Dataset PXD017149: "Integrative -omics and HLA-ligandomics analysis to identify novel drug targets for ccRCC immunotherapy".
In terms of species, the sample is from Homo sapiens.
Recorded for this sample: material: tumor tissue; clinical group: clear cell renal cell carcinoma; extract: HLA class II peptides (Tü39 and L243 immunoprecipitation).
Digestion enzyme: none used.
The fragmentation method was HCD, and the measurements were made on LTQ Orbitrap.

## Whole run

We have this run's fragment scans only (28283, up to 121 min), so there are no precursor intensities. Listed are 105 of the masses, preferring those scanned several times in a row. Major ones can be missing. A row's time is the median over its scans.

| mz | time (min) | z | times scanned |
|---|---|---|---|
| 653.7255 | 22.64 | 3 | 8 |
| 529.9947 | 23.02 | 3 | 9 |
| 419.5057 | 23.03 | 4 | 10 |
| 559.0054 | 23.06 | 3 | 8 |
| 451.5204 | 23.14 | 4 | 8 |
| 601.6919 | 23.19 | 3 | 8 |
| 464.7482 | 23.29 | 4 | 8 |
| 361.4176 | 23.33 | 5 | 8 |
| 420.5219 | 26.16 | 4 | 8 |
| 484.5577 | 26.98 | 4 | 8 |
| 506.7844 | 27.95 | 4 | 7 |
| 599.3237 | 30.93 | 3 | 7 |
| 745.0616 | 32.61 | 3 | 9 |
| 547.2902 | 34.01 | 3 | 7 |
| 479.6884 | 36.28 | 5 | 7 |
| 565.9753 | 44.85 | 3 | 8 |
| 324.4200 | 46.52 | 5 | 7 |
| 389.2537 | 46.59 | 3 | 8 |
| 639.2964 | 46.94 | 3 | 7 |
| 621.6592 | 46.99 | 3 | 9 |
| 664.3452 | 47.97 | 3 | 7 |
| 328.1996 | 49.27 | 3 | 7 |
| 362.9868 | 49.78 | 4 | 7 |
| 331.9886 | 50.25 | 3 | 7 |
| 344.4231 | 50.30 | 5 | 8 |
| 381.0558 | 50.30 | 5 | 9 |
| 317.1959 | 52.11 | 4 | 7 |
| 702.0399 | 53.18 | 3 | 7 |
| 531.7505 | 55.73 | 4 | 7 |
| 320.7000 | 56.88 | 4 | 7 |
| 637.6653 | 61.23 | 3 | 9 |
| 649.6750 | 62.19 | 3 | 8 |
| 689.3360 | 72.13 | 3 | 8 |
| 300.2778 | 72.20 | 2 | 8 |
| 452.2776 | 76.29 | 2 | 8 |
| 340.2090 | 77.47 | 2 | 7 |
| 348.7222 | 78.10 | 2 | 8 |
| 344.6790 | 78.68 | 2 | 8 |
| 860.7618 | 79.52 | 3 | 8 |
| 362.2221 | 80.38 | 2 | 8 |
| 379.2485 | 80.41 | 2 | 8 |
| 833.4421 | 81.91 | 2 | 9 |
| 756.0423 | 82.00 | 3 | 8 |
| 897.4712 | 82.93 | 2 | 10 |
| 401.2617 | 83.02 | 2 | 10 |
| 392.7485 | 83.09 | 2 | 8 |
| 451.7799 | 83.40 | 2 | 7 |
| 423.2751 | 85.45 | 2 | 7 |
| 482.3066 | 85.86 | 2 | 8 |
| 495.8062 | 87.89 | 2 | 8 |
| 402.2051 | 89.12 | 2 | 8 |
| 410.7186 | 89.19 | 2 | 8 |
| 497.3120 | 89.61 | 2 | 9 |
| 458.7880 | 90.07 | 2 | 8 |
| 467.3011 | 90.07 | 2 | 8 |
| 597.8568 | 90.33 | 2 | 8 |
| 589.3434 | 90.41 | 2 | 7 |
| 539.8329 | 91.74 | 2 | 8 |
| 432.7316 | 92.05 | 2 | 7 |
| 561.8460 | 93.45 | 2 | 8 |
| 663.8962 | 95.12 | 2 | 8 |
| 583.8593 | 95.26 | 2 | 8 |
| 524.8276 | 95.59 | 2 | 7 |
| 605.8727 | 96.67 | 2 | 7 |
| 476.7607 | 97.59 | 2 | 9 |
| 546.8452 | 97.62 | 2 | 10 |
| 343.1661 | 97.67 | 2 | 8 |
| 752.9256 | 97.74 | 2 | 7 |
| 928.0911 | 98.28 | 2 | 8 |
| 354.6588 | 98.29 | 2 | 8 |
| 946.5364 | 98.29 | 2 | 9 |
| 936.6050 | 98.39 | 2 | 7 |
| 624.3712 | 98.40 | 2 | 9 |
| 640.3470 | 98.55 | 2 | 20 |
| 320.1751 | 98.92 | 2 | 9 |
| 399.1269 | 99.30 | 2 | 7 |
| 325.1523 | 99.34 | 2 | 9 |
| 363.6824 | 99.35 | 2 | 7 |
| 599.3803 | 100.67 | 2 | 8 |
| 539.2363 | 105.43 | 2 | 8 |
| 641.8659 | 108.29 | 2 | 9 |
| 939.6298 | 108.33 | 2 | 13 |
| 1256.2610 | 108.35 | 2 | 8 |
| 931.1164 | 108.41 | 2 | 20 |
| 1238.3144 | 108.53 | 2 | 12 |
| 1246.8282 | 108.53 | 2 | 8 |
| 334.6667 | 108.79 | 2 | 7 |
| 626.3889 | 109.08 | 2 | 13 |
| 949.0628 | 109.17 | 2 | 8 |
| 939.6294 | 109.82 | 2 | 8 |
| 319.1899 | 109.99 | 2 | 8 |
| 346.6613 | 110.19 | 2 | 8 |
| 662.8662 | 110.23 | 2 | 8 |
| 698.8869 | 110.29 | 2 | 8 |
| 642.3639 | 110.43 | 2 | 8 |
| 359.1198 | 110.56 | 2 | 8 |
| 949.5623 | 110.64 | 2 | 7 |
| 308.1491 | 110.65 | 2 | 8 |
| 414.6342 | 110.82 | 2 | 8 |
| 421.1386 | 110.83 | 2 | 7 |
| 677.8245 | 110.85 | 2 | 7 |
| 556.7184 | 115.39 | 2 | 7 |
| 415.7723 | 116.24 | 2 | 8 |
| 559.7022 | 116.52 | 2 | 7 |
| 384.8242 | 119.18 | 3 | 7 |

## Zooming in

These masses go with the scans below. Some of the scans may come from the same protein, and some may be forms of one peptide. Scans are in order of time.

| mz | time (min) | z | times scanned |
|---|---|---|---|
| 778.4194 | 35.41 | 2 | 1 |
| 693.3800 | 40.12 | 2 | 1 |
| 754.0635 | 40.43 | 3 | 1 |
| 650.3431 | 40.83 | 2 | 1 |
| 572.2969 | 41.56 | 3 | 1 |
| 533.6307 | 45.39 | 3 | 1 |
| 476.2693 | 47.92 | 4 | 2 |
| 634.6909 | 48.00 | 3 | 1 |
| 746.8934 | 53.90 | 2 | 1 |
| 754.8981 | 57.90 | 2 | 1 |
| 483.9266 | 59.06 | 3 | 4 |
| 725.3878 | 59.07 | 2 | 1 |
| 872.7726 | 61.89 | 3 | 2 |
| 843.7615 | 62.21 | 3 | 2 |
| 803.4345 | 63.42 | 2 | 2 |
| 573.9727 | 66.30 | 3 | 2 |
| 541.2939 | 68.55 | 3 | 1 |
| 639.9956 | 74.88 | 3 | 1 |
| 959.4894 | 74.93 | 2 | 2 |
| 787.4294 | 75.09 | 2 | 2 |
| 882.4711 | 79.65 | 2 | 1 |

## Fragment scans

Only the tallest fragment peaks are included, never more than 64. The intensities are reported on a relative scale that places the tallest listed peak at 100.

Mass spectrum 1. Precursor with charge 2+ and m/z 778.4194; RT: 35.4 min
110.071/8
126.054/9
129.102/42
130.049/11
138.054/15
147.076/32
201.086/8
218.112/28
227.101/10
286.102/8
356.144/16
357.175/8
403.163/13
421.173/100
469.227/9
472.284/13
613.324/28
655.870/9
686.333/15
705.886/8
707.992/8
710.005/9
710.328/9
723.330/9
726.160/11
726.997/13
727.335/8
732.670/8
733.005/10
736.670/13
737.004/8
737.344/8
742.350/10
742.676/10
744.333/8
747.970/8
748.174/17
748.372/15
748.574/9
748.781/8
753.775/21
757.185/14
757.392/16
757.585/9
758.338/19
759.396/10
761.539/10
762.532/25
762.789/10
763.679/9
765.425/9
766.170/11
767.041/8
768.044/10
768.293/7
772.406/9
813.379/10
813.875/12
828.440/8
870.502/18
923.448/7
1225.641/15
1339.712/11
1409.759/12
Ranked matches: {"KQSKPVTTPEEIAQ": 0.90}
From: 60 kDa heat shock protein, mitochondrial (HSPD1, P10809)
Matched peaks:
ion	m/z
y(1)-NH3	130.049
y(1)	147.076
y(2)-NH3	201.086
y(2)	218.112
int PEE	356.144
int PEEI	469.227
b(4)	472.284
b(11) 2+	613.324
y(6)	686.333
b(8)	870.502
b(11)	1225.641
b(13)	1409.759

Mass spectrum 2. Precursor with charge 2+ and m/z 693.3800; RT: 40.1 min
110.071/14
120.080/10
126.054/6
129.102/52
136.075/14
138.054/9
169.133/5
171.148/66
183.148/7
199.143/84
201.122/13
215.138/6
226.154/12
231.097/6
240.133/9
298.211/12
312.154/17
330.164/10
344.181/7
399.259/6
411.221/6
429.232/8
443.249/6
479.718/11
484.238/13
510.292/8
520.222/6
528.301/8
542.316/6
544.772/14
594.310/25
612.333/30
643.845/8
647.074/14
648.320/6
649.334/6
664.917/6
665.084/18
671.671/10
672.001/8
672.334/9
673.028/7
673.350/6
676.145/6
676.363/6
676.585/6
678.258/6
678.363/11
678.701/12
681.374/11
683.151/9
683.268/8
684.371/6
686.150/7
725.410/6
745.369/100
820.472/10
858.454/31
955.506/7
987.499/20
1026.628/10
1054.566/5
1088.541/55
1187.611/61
Ranked matches: {"VVVTEIPKEEKD": 0.99}
From: 60 kDa heat shock protein, mitochondrial (HSPD1, P10809)
Matched peaks:
ion	m/z
a(2)	171.148
b(2)	199.143
int VT	201.122
int PK	226.154
int TE	231.097
b(3)	298.211
int VTE-H2O	312.154
int VTE	330.164
int TEI	344.181
b(4)	399.259
int VVTE	429.232
int VTEI	443.249
int PKEE	484.238
b(5)-H2O	510.292
y(4)	520.222
b(5)	528.301
y(9) 2+	544.772
y(10) 2+	594.310
int PKEEK	612.333
y(11) 2+	643.845
y(5)	648.320
p-H2O 2+	684.371
y(6)	745.369
y(7)	858.454
y(8)	987.499
y(9)	1088.541
y(10)	1187.611

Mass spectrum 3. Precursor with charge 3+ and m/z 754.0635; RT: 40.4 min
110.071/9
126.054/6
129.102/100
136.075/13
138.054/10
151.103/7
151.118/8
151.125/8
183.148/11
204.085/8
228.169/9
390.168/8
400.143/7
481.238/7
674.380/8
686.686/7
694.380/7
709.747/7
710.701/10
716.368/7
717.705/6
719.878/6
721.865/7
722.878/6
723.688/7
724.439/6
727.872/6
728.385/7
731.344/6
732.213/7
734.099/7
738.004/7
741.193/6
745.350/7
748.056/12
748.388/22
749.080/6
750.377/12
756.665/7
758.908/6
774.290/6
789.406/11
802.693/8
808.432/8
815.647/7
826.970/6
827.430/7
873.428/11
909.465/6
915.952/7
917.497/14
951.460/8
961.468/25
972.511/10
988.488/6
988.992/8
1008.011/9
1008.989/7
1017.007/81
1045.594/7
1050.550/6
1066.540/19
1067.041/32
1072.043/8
Ranked matches: {"KVGGTSDVEVNEKKDRVTDAL": 0.99}
From: 60 kDa heat shock protein, mitochondrial (HSPD1, P10809)
Matched peaks:
ion	m/z
b(2)	228.169
y(6)	674.380
y(12) 2+	694.380
b(14)-NH3 2+	727.872
p-H2O 3+	748.056
p-NH3 3+	748.388
y(7)	789.406
y(14) 2+	808.432
b(9)	873.428
y(16) 2+	909.465
y(8)	917.497
y(18) 2+	988.488
y(18) 2+ 13C	988.992
y(19) 2+	1017.007
y(9)	1045.594
y(20) 2+	1066.540
y(20) 2+ 13C	1067.041

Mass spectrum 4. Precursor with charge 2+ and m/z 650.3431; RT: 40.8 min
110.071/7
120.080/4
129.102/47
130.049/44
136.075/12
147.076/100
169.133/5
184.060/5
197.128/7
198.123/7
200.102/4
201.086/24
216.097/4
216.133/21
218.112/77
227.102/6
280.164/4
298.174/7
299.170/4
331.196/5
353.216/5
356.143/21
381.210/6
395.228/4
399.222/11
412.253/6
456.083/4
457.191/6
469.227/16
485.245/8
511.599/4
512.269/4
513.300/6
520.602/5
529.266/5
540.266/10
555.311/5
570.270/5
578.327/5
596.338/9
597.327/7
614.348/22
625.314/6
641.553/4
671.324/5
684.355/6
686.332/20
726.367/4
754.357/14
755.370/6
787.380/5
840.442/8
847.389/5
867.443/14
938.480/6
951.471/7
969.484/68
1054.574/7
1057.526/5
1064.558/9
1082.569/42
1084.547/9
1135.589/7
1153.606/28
Compared with scan 1, the neutral mass is about 256.15 Da lighter. The peaks in common include that scan's y(1), y(2) and y(6). Moved by the same mass, divided by the ion's charge: scan 1's b(4) to 216.133 (b(2) here), b(8) to 614.348 (b(6) here), b(11) to 969.484 (b(9) here), b(11) 2+ to 485.245 (b(9) 2+ here), b(13) to 1153.606 (b(11) here).
Ranked matches: {"SKPVTTPEEIAQ": 0.98}
From: 60 kDa heat shock protein, mitochondrial (HSPD1, P10809)
Matched peaks:
ion	m/z
y(1)-NH3	130.049
y(1)	147.076
int PV-CO	169.133
int PV	197.128
b(2)-H2O	198.123
y(2)-H2O	200.102
y(2)-NH3	201.086
b(2)	216.133
y(2)	218.112
int PE	227.102
int PVT-H2O	280.164
int PVT	298.174
y(3)	331.196
int PEE	356.143
b(4)-NH3	395.228
int PVTT	399.222
b(4)	412.253
int TPEE	457.191
int PEEI	469.227
b(9) 2+	485.245
b(5)	513.300
int PEEIA	540.266
b(6)-H2O	596.338
b(6)-NH3	597.327
b(6)	614.348
int PVTTPE	625.314
y(6)	686.332
y(7)	787.380
b(8)	840.442
b(9)-H2O	951.471
b(9)	969.484
a(10)	1054.574
b(10)-H2O	1064.558
b(10)	1082.569
y(10)	1084.547
b(11)-H2O	1135.589
b(11)	1153.606

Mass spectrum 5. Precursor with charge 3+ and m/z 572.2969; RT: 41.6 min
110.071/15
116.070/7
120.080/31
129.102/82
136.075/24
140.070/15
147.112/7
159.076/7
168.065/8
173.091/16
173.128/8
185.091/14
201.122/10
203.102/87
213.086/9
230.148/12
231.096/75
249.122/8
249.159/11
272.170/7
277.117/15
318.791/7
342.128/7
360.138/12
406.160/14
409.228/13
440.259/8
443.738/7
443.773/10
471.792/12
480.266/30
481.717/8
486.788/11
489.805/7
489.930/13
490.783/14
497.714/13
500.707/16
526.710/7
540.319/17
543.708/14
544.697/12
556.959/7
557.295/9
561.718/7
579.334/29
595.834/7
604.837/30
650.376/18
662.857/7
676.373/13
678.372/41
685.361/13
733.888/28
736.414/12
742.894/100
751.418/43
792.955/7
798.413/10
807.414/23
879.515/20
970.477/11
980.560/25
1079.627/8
Ranked matches: {"TEEFEVTKTAVAHRP": 0.99}
From: Myeloid-derived growth factor (MYDGF, Q969H8)
Matched peaks:
ion	m/z
Imm-H	110.071
y(1)	116.070
Imm-F	120.080
int TA	173.091
int VT-CO	173.128
int VT	201.122
a(2)	203.102
b(2)-H2O	213.086
int TK	230.148
b(2)	231.096
int EF-CO	249.122
y(2)	272.170
int EF	277.117
b(3)-H2O	342.128
b(3)	360.138
int EEF	406.160
y(3)	409.228
y(8) 2+	440.259
y(4)	480.266
y(9) 2+	490.783
y(10) 2+	540.319
y(5)	579.334
y(11)-H2O 2+	595.834
y(11) 2+	604.837
y(6)	650.376
y(12) 2+	678.372
y(13)-H2O 2+	733.888
y(13) 2+	742.894
y(7)	751.418
y(14)-H2O 2+	798.413
y(14) 2+	807.414
y(8)	879.515
y(9)	980.560
y(10)	1079.627

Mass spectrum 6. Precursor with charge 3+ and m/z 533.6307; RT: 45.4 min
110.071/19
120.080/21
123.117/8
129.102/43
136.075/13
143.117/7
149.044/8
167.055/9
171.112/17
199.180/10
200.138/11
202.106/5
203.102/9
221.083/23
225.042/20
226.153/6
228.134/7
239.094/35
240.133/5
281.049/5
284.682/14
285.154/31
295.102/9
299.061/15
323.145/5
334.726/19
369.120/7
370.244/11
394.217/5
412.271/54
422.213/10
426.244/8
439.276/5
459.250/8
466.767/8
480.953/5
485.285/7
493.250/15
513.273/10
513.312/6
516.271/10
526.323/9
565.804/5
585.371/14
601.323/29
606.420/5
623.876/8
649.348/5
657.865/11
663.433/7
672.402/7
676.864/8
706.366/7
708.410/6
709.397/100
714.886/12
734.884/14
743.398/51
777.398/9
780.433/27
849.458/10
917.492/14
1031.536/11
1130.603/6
Ranked matches: {"IGNIAVNHAPVSPRPG": 0.99}
From: Arrestin domain-containing protein 1 (ARRDC1, Q8N5I2)
Matched peaks:
ion	m/z
Imm-H	110.071
a(2)	143.117
b(2)	171.112
int NI-CO	200.138
int NI	228.134
b(3)	285.154
int NHA	323.145
int AVNH	422.213
y(4)	426.244
y(9) 2+	459.250
y(5)	513.273
y(10) 2+	516.271
y(11) 2+	565.804
y(12) 2+	601.323
y(13)-NH3 2+	649.348
y(13) 2+	657.865
y(14)-NH3 2+	706.366
y(7)	709.397
y(14) 2+	714.886
y(15)-NH3 2+	734.884
y(15) 2+	743.398
y(8)	780.433
y(9)	917.492
y(10)	1031.536
y(11)	1130.603

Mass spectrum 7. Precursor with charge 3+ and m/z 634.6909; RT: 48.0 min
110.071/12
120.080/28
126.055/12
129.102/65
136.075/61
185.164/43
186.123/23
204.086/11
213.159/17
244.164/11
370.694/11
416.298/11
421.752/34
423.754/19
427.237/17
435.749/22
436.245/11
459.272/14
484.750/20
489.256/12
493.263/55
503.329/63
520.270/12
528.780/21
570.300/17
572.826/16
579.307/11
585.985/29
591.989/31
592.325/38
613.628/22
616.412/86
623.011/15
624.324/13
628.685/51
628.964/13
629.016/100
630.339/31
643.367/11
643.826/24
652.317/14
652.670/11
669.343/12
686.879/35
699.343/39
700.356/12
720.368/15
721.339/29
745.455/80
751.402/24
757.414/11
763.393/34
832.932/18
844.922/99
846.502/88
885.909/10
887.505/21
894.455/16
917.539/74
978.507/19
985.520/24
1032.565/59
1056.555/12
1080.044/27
Ranked matches: {"NPRKFNLDATELSIRK": 0.99}
From: Syntaxin-6 (STX6, O43752)
Matched peaks:
ion	m/z
Imm-F	120.080
y(1)-H2O	129.102
b(6)-NH3 2+	370.694
y(3)	416.298
y(7) 2+	423.754
b(7)-NH3 2+	427.237
b(7) 2+	435.749
y(8) 2+	459.272
b(8)-NH3 2+	484.750
b(8) 2+	493.263
y(4)	503.329
b(9)-NH3 2+	520.270
b(9) 2+	528.780
b(10)-H2O 2+	570.300
b(10) 2+	579.307
y(5)	616.412
p-H2O 3+	628.685
p-NH3 3+	629.016
b(5)	643.367
b(11) 2+	643.826
y(6)	745.455
b(6)	757.414
y(7)	846.502
y(8)	917.539
b(8)	985.520
y(9)	1032.565
b(9)	1056.555

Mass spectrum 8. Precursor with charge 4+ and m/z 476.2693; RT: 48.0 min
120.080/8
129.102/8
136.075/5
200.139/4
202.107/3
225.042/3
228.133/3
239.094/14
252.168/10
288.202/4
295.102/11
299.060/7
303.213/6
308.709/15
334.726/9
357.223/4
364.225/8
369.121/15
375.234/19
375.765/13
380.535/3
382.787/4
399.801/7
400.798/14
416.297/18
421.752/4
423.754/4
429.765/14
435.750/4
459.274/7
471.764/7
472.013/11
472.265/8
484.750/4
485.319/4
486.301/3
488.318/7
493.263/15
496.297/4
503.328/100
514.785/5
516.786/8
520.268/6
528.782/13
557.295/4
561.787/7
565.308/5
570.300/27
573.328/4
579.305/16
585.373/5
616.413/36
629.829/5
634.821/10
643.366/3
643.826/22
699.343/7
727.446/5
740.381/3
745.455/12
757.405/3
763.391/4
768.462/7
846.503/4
The same neutral mass as scan 7, in a different charge state and at about the same time. Shared peaks include that scan's b(11) 2+, y(3), y(4), y(5), y(6), y(7), y(7) 2+ and y(8) 2+.
Ranked matches: {"NPRKFNLDATELSIRK": 0.99}
From: Syntaxin-6 (STX6, O43752)
Matched peaks:
ion	m/z
Imm-F	120.080
y(1)-H2O	129.102
y(3)-NH3 2+	200.139
int NL	228.133
y(4) 2+	252.168
y(2)	303.213
y(5) 2+	308.709
int SIR	357.223
y(6)-H2O 2+	364.225
y(3)	416.297
y(7) 2+	423.754
b(7) 2+	435.750
y(8) 2+	459.274
p-H2O 4+	471.764
p-NH3 4+	472.013
p-NH3 4+ 13C	472.265
b(8)-NH3 2+	484.750
y(4)-H2O	485.319
y(4)-NH3	486.301
b(8) 2+	493.263
b(4)	496.297
y(4)	503.328
y(9) 2+	516.786
b(9)-NH3 2+	520.268
b(9) 2+	528.782
b(10)-H2O 2+	570.300
y(10) 2+	573.328
b(10) 2+	579.305
y(5)	616.413
b(11)-H2O 2+	634.821
b(5)	643.366
b(11) 2+	643.826
y(6)-H2O	727.446
b(6)-NH3	740.381
y(6)	745.455
b(6)	757.405
y(7)	846.503

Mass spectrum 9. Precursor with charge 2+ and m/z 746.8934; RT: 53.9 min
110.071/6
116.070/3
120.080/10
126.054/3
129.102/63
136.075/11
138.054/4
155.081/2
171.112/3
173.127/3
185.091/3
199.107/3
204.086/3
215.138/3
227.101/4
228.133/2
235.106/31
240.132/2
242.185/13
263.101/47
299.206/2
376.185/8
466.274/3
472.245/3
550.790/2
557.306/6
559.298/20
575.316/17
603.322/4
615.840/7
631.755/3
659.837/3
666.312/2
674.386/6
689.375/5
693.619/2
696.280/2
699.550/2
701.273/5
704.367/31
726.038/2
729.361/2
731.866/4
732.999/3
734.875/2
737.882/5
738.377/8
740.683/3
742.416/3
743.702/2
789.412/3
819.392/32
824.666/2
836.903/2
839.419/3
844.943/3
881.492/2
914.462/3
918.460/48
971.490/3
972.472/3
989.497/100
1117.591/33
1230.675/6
Ranked matches: {"DFLKAVDTNRASVG": 0.99}
From: Plexin domain-containing protein 2 (PLXDC2, Q6UX71)
Matched peaks:
ion	m/z
Imm-F	120.080
int AV	171.112
a(2)	235.106
int LK	242.185
b(2)	263.101
int KAV	299.206
b(3)	376.185
y(5)-NH3	472.245
y(11)-NH3 2+	550.790
b(5)-H2O	557.306
y(11) 2+	559.298
b(5)	575.316
y(6)	603.322
y(12) 2+	615.840
b(12) 2+	659.837
b(6)	674.386
y(13) 2+	689.375
y(7)	704.367
p-H2O 2+	737.882
p-NH3 2+	738.377
b(7)	789.412
y(8)	819.392
y(9)	918.460
y(10)-H2O	971.490
y(10)-NH3	972.472
y(10)	989.497
y(11)	1117.591
y(12)	1230.675

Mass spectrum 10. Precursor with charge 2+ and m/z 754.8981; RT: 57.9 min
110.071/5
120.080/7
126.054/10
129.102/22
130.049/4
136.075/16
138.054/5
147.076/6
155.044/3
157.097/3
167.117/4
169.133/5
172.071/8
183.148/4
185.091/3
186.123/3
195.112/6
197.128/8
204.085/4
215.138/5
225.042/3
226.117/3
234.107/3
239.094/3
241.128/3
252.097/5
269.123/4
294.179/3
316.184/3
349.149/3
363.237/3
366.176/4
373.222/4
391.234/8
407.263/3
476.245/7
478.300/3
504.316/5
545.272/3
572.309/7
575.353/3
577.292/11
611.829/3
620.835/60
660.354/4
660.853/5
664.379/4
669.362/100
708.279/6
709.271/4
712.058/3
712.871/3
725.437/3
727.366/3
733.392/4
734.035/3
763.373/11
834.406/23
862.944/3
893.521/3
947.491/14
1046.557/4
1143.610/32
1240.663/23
Ranked matches: {"GNPPPVIAWTKGGSQ": 0.99}
From: Peroxidasin homolog (PXDN, Q92626)
Matched peaks:
ion	m/z
y(1)-NH3	130.049
y(1)	147.076
b(2)-NH3	155.044
int PP-CO	167.117
int PV-CO	169.133
b(2)	172.071
int KG	186.123
int PP	195.112
int PV	197.128
y(2)	234.107
a(3)	241.128
b(3)-NH3	252.097
b(3)	269.123
int PPV	294.179
b(4)-NH3	349.149
b(4)	366.176
int PPPV	391.234
int PPVI	407.263
y(5)	476.245
int PPVIA	478.300
int PPPVI	504.316
b(6)-NH3	545.272
y(11) 2+	572.309
int PPPVIA	575.353
y(6)	577.292
y(12)-H2O 2+	611.829
y(12) 2+	620.835
y(13)-H2O 2+	660.354
y(13)-NH3 2+	660.853
int PPVIAW	664.379
y(13) 2+	669.362
y(7)	763.373
y(8)	834.406
y(9)	947.491
y(10)	1046.557
y(11)	1143.610
y(12)	1240.663

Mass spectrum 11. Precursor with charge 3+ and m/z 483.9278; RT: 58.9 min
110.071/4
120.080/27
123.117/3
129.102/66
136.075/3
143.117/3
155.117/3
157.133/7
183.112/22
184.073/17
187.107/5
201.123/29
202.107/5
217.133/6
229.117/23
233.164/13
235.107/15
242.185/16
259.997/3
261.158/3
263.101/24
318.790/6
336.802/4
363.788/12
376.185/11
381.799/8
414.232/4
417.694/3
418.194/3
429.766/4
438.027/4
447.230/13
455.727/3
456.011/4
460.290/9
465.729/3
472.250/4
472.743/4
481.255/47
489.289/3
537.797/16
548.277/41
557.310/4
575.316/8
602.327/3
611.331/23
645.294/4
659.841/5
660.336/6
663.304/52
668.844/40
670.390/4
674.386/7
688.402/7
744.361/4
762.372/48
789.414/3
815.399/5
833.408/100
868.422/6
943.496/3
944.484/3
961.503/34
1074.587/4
Ranked matches: {"LDFLKAVDTNRAS": 0.99}
From: Plexin domain-containing protein 2 (PLXDC2, Q6UX71)
Matched peaks:
ion	m/z
Imm-F	120.080
a(2)	201.123
b(2)	229.117
int FL-CO	233.164
int DF-CO	235.107
int LK	242.185
int FL	261.158
int DF	263.101
b(3)	376.185
int KAVD	414.232
y(4)	447.230
int FLKA	460.290
y(9)-H2O 2+	472.250
y(9)-NH3 2+	472.743
y(9) 2+	481.255
y(10) 2+	537.797
y(5)	548.277
y(11)-H2O 2+	602.327
y(11) 2+	611.331
y(6)-H2O	645.294
y(12)-H2O 2+	659.841
y(12)-NH3 2+	660.336
y(6)	663.304
y(12) 2+	668.844
b(6)-H2O	670.390
b(6)	688.402
y(7)-H2O	744.361
y(7)	762.372
y(8)-H2O	815.399
y(8)	833.408
y(9)-H2O	943.496
y(9)-NH3	944.484
y(9)	961.503
y(10)	1074.587

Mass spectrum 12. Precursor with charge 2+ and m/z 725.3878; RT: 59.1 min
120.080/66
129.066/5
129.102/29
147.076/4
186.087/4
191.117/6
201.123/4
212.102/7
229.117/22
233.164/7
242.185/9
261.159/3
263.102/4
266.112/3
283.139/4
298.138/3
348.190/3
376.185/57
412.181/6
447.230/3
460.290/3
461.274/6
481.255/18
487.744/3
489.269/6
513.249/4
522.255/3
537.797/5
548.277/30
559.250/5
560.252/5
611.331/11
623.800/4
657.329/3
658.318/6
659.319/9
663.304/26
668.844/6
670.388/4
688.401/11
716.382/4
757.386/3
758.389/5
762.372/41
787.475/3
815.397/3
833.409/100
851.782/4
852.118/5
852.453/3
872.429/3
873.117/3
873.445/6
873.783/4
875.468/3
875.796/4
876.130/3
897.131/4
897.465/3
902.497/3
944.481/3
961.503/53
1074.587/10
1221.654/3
The same neutral mass as scan 11, at another charge and at about the same time. Recurring here: that scan's y(7), y(8), y(9), y(9) 2+, y(10), y(10) 2+, y(11) 2+ and y(12) 2+.
Ranked matches: {"LDFLKAVDTNRAS": 0.99}
From: Plexin domain-containing protein 2 (PLXDC2, Q6UX71)
Matched peaks:
ion	m/z
Imm-F	120.080
a(2)	201.123
b(2)	229.117
int FL-CO	233.164
int LK	242.185
int FL	261.159
int DF	263.102
a(3)	348.190
b(3)	376.185
y(4)	447.230
int FLKA	460.290
a(4)	461.274
y(9) 2+	481.255
b(4)	489.269
y(10) 2+	537.797
y(5)	548.277
y(11) 2+	611.331
y(6)	663.304
y(12) 2+	668.844
b(6)-H2O	670.388
b(6)	688.401
p-H2O 2+	716.382
y(7)	762.372
b(7)	787.475
y(8)-H2O	815.397
y(8)	833.409
b(8)	902.497
y(9)-NH3	944.481
y(9)	961.503
y(10)	1074.587
y(11)	1221.654
Probable second peptide in the scan: NPAEFVVNTSNAGAG, charge 2, m/z 724.34; its peaks: y(2) 147.076, b(2) 212.102, b(3) 283.139, b(4) 412.181, b(5) 559.250, b(6) 658.318, b(7) 757.386

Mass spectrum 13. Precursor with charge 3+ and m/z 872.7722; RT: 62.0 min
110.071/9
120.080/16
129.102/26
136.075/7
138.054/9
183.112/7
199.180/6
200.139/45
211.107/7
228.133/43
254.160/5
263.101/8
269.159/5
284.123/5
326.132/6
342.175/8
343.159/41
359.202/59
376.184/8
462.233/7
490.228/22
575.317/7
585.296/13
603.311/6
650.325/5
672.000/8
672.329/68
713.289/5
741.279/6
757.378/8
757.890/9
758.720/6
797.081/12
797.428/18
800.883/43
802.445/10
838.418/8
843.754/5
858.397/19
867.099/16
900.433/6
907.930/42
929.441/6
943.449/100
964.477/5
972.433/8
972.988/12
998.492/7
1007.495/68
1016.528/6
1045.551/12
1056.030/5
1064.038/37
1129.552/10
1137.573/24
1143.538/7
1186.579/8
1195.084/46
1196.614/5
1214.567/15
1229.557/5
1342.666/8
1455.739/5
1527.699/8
Ranked matches: {"NLDFLKAVDTNRASVGQDSPEPRS": 0.99}
From: Plexin domain-containing protein 2 (PLXDC2, Q6UX71)
Matched peaks:
ion	m/z
Imm-F	120.080
a(2)	200.139
b(2)-NH3	211.107
b(2)	228.133
int PR	254.160
int DF	263.101
b(3)-NH3	326.132
y(3)-NH3	342.175
b(3)	343.159
y(3)	359.202
int LDF	376.184
a(4)	462.233
b(4)	490.228
a(5)	575.317
y(5)	585.296
b(5)	603.311
y(6)	672.329
y(21) 3+	758.720
y(15) 2+	800.883
b(7)	802.445
y(16) 2+	858.397
p-NH3 3+	867.099
y(17) 2+	907.930
y(18) 2+	943.449
b(18)-NH3 2+	964.477
y(9)	972.433
b(18) 2+	972.988
y(19)-H2O 2+	998.492
y(19) 2+	1007.495
b(9)	1016.528
b(20)-H2O 2+	1056.030
y(20) 2+	1064.038
b(21) 2+	1129.552
y(21) 2+	1137.573
y(22)-NH3 2+	1186.579
y(22) 2+	1195.084

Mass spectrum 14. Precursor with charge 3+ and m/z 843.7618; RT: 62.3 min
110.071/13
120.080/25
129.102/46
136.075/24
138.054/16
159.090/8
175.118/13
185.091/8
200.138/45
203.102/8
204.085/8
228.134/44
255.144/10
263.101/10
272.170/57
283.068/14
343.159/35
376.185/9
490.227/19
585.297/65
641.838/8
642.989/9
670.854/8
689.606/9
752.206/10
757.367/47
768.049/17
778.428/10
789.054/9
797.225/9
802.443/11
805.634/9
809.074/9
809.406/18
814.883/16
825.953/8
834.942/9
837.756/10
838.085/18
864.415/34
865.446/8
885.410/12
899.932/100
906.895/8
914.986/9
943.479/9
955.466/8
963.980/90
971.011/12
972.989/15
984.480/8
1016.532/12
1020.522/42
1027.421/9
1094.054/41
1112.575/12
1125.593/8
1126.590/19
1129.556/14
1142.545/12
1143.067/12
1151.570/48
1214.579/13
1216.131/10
Against scan 13, the neutral mass is about 87.03 Da lighter. The peaks in common include that scan's b(2), b(3), b(4), b(7), b(9), b(18) 2+ and b(21) 2+. Shifted by that mass, divided by the ion's charge: scan 13's y(3) to 272.170 (y(2) here), y(6) to 585.297 (y(5) here), y(9) to 885.410 (y(8) here), y(15) 2+ to 757.367 (y(14) 2+ here), y(16) 2+ to 814.883 (y(15) 2+ here).
Ranked matches: {"NLDFLKAVDTNRASVGQDSPEPR": 0.99}
From: Plexin domain-containing protein 2 (PLXDC2, Q6UX71)
Matched peaks:
ion	m/z
Imm-F	120.080
y(1)	175.118
int SP	185.091
a(2)	200.138
b(2)	228.134
y(2)-NH3	255.144
int DF	263.101
y(2)	272.170
b(3)	343.159
int LDF	376.185
b(4)	490.227
y(5)	585.297
y(14) 2+	757.367
y(21) 3+	768.049
b(7)	802.443
y(15) 2+	814.883
p-H2O 3+	837.756
p-NH3 3+	838.085
y(16) 2+	864.415
y(8)	885.410
y(17) 2+	899.932
y(18)-NH3 2+	955.466
y(18) 2+	963.980
b(18) 2+	972.989
b(9)	1016.532
y(19) 2+	1020.522
y(20) 2+	1094.054
b(21) 2+	1129.556
y(11)	1142.545
y(21)-NH3 2+	1143.067
y(21) 2+	1151.570

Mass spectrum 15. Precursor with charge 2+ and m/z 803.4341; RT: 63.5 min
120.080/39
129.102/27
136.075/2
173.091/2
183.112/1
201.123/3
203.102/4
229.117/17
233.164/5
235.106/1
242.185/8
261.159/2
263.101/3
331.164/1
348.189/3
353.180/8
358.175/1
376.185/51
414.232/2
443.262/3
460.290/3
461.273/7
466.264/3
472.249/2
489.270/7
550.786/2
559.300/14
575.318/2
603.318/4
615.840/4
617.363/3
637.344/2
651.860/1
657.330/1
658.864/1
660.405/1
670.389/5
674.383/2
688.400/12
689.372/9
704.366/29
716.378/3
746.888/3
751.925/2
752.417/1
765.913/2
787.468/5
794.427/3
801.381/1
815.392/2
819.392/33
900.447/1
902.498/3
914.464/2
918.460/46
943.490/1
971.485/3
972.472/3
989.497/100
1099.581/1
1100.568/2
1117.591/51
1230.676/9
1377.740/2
Against scan 9, the neutral mass is about 113.08 Da heavier. Shared peaks include that scan's y(6), y(7), y(8), y(9), y(10), y(12), y(12) 2+ and y(13) 2+. Moved by the same mass: scan 9's b(2) to 376.185 (b(3) here), b(3) to 489.270 (b(4) here), b(5) to 688.400 (b(6) here), b(6) to 787.468 (b(7) here), b(7) to 902.498 (b(8) here).
Ranked matches: {"LDFLKAVDTNRASVG": 0.99}
From: Plexin domain-containing protein 2 (PLXDC2, Q6UX71)
Matched peaks:
ion	m/z
Imm-F	120.080
a(2)	201.123
b(2)	229.117
int FL-CO	233.164
int DF-CO	235.106
int LK	242.185
int FL	261.159
int DF	263.101
a(3)	348.189
b(3)-H2O	358.175
b(3)	376.185
int KAVD	414.232
int FLKA	460.290
a(4)	461.273
y(5)-NH3	472.249
b(4)	489.270
b(10)-NH3 2+	550.786
b(10) 2+	559.300
y(6)	603.318
y(12) 2+	615.840
b(5)	617.363
b(11) 2+	637.344
a(6)	660.405
b(6)-H2O	670.389
b(6)	688.400
y(13) 2+	689.372
y(7)	704.366
b(13) 2+	716.378
y(14) 2+	746.888
b(14) 2+	765.913
b(7)	787.468
p-H2O 2+	794.427
y(8)-H2O	801.381
y(8)	819.392
y(9)-H2O	900.447
b(8)	902.498
y(9)	918.460
y(10)-H2O	971.485
y(10)-NH3	972.472
y(10)	989.497
b(10)-H2O	1099.581
b(10)	1117.591
y(12)	1230.676
y(13)	1377.740

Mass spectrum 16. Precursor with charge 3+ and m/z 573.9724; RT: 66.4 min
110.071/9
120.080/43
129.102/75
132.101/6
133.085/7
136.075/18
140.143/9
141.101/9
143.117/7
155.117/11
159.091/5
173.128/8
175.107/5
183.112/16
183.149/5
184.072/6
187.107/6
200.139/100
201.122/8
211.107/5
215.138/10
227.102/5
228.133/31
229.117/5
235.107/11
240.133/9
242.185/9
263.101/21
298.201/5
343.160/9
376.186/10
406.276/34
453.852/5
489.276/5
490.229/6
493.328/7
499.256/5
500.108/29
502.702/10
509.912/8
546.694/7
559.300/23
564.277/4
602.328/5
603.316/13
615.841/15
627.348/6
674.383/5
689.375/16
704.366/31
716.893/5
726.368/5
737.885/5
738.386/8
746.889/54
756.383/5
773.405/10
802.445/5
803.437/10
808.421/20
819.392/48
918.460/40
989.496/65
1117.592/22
Against scan 15, this peptide measures about 114.04 Da heavier. Recurring here: that scan's y(7), y(8), y(9), y(10), y(12) 2+, y(13) 2+ and y(14) 2+. Moved by the same mass, divided by the ion's charge: scan 15's b(2) to 343.160 (b(3) here), b(3) to 490.229 (b(4) here), b(4) to 603.316 (b(5) here), b(6) to 802.445 (b(7) here), b(13) 2+ to 773.405 (b(14) 2+ here).
Ranked matches: {"NLDFLKAVDTNRASVG": 0.99}
From: Plexin domain-containing protein 2 (PLXDC2, Q6UX71)
Matched peaks:
ion	m/z
Imm-F	120.080
y(2)	175.107
int SV	187.107
a(2)	200.139
int LD-CO	201.122
b(2)-NH3	211.107
b(2)	228.133
int LD	229.117
int DF-CO	235.107
int LK	242.185
int DF	263.101
b(3)	343.160
int LDF	376.186
y(5)	489.276
b(4)	490.229
b(10) 2+	559.300
b(5)	603.316
y(12) 2+	615.841
y(13) 2+	689.375
y(7)	704.366
y(14)-H2O 2+	737.885
y(14)-H2O 2+ 13C	738.386
y(14) 2+	746.889
b(14) 2+	773.405
b(7)	802.445
y(15) 2+	803.437
y(8)	819.392
y(9)	918.460
y(10)	989.496
b(10)	1117.592

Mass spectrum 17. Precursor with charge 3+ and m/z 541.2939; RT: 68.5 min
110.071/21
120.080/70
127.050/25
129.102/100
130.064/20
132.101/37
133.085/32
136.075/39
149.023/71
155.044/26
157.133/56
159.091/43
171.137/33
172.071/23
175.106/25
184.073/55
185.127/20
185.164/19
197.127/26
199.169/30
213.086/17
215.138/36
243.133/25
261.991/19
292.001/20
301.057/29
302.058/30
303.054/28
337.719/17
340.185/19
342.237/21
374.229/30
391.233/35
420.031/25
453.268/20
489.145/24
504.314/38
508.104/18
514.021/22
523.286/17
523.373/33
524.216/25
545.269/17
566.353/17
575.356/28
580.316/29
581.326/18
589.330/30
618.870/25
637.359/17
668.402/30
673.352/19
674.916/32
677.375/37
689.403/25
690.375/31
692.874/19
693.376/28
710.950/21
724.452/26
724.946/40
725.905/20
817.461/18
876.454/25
Against scan 10, the neutral mass is about 113.08 Da heavier. Recurring here: scan 10's b(2). Shifted by that mass, divided by the ion's charge: that scan's y(5) to 589.330 (y(6) here), y(6) to 690.375 (y(7) here), y(7) to 876.454 (y(8) here), y(12) 2+ to 677.375 (y(13) 2+ here), y(13) 2+ to 725.905 (y(14) 2+ here).
Ranked matches: {"GNPPPVIAWTKGGSQL": 0.99}
From: Peroxidasin homolog (PXDN, Q92626)
Matched peaks:
ion	m/z
y(1)	132.101
b(2)-NH3	155.044
Imm-W	159.091
b(2)	172.071
y(2)-NH3	243.133
int PPPV	391.233
int PPPVI	504.314
b(6)-NH3	545.269
int PPPVIA	575.356
b(11) 2+	581.326
y(6)	589.330
y(7)-NH3	673.352
y(13) 2+	677.375
y(7)	690.375
y(14) 2+	725.905
y(8)	876.454

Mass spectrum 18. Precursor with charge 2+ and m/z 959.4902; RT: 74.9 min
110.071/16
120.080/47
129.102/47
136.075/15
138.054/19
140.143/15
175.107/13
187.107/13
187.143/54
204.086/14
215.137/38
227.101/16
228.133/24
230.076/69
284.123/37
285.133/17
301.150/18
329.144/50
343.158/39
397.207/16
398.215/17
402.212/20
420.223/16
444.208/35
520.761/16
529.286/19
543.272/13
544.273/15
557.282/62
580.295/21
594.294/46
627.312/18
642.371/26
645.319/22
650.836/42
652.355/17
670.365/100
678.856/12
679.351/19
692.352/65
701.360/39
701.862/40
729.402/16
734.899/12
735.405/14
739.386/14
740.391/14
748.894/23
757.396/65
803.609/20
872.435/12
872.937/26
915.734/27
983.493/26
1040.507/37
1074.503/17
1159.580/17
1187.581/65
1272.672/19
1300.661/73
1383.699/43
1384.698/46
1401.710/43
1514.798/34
Ranked matches: {"SGKFHISPEGFLTINDVG": 0.99}
From: Peroxidasin homolog (PXDN, Q92626)
Matched peaks:
ion	m/z
Imm-H	110.071
Imm-F	120.080
y(2)	175.107
int LT-CO	187.143
int LT	215.137
int PE	227.101
int IN	228.133
int ND	230.076
int PEG	284.123
int FH	285.133
int NDV	329.144
int IND	343.158
int FHI	398.215
b(4)-H2O	402.212
b(4)	420.223
int TIND	444.208
b(10) 2+	520.761
a(5)	529.286
int PEGFL	544.273
b(5)	557.282
b(11) 2+	594.294
a(6)	642.371
int PEGFLT	645.319
b(12) 2+	650.836
b(6)-H2O	652.355
b(6)	670.365
b(13)-H2O 2+	692.352
b(13) 2+	701.360
b(13) 2+ 13C	701.862
a(7)	729.402
b(7)-H2O	739.386
b(14)-H2O 2+	748.894
b(7)	757.396
b(16) 2+	872.435
b(16) 2+ 13C	872.937
b(9)	983.493
b(10)	1040.507
a(11)	1159.580
b(11)	1187.581
a(12)	1272.672
b(12)	1300.661
b(13)-H2O	1383.699
b(13)-NH3	1384.698
b(13)	1401.710
b(14)	1514.798

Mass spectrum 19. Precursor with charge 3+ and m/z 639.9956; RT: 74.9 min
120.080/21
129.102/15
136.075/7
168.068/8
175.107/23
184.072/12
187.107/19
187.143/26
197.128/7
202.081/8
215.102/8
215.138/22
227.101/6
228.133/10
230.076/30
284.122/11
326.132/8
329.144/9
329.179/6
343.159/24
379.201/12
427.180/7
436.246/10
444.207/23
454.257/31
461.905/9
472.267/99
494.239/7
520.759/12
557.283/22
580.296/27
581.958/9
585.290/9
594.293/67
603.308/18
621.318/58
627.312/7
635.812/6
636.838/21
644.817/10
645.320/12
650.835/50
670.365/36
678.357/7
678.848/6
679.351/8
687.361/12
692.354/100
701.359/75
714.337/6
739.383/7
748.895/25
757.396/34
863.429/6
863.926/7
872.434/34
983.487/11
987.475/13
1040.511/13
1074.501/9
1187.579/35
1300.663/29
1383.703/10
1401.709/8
Same neutral mass as scan 18, in a different charge state and at about the same time. Shared peaks include that scan's b(11), b(11) 2+, b(12), b(12) 2+, b(13), b(13) 2+, b(16) 2+ and y(2).
Ranked matches: {"SGKFHISPEGFLTINDVG": 0.99}
From: Peroxidasin homolog (PXDN, Q92626)
Matched peaks:
ion	m/z
Imm-F	120.080
y(2)	175.107
int DV-CO	187.107
int LT-CO	187.143
int LT-H2O	197.128
int ND-CO	202.081
int DV	215.102
int LT	215.138
int PE	227.101
int IN	228.133
int ND	230.076
int PEG	284.122
int NDV	329.144
int TIN	329.179
int IND	343.159
b(7) 2+	379.201
int TIND	444.207
b(10) 2+	520.759
b(5)	557.283
b(11)-H2O 2+	585.290
b(11) 2+	594.293
int PEGFLT	645.320
b(12) 2+	650.835
b(6)	670.365
b(13)-H2O 2+	692.354
b(13) 2+	701.359
b(7)-H2O	739.383
b(14)-H2O 2+	748.895
b(7)	757.396
b(16)-H2O 2+	863.429
b(16)-NH3 2+	863.926
b(16) 2+	872.434
b(9)	983.487
b(10)	1040.511
b(11)	1187.579
b(12)	1300.663
b(13)-H2O	1383.703
b(13)	1401.709

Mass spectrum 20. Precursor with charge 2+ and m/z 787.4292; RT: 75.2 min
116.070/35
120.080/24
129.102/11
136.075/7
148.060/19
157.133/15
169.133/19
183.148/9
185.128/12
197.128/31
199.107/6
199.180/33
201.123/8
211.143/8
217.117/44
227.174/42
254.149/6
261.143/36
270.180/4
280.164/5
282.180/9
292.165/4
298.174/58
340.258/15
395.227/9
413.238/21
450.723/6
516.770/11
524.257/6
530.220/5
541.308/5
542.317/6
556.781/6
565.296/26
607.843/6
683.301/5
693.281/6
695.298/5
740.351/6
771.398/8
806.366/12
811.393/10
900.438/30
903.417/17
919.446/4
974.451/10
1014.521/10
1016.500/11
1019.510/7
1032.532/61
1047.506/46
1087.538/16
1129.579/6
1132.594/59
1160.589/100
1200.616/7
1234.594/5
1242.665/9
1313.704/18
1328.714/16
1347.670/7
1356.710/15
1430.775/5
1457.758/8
Ranked matches: {"ILLYKGDNDPLALE": 0.99}
From: Slit homolog 3 protein (SLIT3, O75094)
Matched peaks:
ion	m/z
Imm-Y	136.075
y(1)	148.060
a(2)	199.180
b(2)	227.174
y(2)	261.143
int PLA	282.180
b(3)	340.258
b(9) 2+	516.770
y(5)	542.317
b(10)-NH3 2+	556.781
b(10) 2+	565.296
b(9)-H2O	1014.521
b(9)	1032.532
b(10)	1129.579
y(11)	1234.594
b(11)	1242.665
b(12)	1313.704
y(12)	1347.670
Probable second peptide in the scan: RAELATEEFLPVTP, charge 2, m/z 786.92; its peaks: y(1) 116.070, y(2) 217.117, y(4) 413.238, b(5) 541.308, b(7) 771.398, b(8) 900.438, b(9) 1047.506, b(10) 1160.589, b(12) 1356.710, b(13) 1457.758

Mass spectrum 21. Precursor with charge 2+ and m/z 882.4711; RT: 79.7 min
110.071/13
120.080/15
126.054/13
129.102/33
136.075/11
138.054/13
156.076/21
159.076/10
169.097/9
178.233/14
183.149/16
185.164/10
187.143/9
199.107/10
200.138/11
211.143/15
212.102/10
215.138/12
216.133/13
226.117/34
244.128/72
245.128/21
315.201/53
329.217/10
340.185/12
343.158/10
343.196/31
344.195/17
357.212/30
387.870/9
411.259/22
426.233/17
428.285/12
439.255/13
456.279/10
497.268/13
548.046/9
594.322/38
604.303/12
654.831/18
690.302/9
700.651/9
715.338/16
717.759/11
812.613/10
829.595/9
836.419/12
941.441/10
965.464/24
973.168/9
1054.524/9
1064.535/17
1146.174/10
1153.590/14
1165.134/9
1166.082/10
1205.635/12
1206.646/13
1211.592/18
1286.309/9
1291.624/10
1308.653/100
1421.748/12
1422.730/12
Ranked matches: {"VSGVLPFVENQPELVH": 0.99}
From: Ankyrin repeat domain-containing protein 46 (ANKRD46, Q86W74)
Matched peaks:
ion	m/z
Imm-H	110.071
Imm-F	120.080
y(1)	156.076
b(2)-H2O	169.097
int LP-CO	183.149
int LP	211.143
a(3)	216.133
b(3)-H2O	226.117
b(3)	244.128
int PF	245.128
a(4)	315.201
int PEL	340.185
int VEN	343.158
b(4)	343.196
int PFV	344.195
int SGVL	357.212
a(5)	428.285
int PELV	439.255
b(5)	456.279
y(4)	497.268
y(5)	594.322
y(11) 2+	654.831
int PFVENQ	715.338
y(7)	836.419
y(8)	965.464
y(9)	1064.535
b(11)-NH3	1153.590
y(10)	1211.592
y(11)-NH3	1291.624
y(11)	1308.653
y(12)	1421.748

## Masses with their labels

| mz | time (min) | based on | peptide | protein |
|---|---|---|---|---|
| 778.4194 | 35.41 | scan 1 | KQSKPVTTPEEIAQ | HSPD1 |
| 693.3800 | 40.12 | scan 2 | VVVTEIPKEEKD | HSPD1 |
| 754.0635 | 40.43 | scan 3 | KVGGTSDVEVNEKKDRVTDAL | HSPD1 |
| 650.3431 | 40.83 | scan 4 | SKPVTTPEEIAQ | HSPD1 |
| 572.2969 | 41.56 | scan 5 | TEEFEVTKTAVAHRP | MYDGF |
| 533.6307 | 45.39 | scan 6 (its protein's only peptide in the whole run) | IGNIAVNHAPVSPRPG | ARRDC1 (rests on one peptide) |
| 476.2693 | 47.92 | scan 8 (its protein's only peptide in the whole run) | NPRKFNLDATELSIRK | STX6 (rests on one peptide) |
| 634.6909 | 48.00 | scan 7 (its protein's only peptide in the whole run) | NPRKFNLDATELSIRK | STX6 (rests on one peptide) |
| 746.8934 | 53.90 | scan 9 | DFLKAVDTNRASVG | PLXDC2 |
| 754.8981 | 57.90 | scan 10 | GNPPPVIAWTKGGSQ | PXDN |
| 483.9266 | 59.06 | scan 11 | LDFLKAVDTNRAS | PLXDC2 |
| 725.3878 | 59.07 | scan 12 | LDFLKAVDTNRAS | PLXDC2 |
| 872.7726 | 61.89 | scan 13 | NLDFLKAVDTNRASVGQDSPEPRS | PLXDC2 |
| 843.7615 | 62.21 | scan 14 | NLDFLKAVDTNRASVGQDSPEPR | PLXDC2 |
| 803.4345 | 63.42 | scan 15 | LDFLKAVDTNRASVG | PLXDC2 |
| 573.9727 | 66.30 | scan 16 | NLDFLKAVDTNRASVG | PLXDC2 |
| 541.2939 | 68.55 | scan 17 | GNPPPVIAWTKGGSQL | PXDN |
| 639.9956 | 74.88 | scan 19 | SGKFHISPEGFLTINDVG | PXDN |
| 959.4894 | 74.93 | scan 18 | SGKFHISPEGFLTINDVG | PXDN |
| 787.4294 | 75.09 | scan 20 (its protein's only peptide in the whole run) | ILLYKGDNDPLALE | SLIT3 (rests on one peptide) |
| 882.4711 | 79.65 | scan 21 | VSGVLPFVENQPELVH | ANKRD46 |

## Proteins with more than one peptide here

- Scans 1, 2, 3 and 4: 4 peptides of 60 kDa heat shock protein, mitochondrial (HSPD1, P10809). These scans cover residues 157-170, 405-425 and 544-555 of its 573 residues.
- Scans 9, 11, 12, 13, 14, 15 and 16: 6 peptides of Plexin domain-containing protein 2 (PLXDC2, Q6UX71). These scans cover residues 68-91 of its 529 residues.
- Scans 10, 17, 18 and 19: 3 peptides of Peroxidasin homolog (PXDN, Q92626). These scans cover residues 458-473 and 568-585 of its 1479 residues.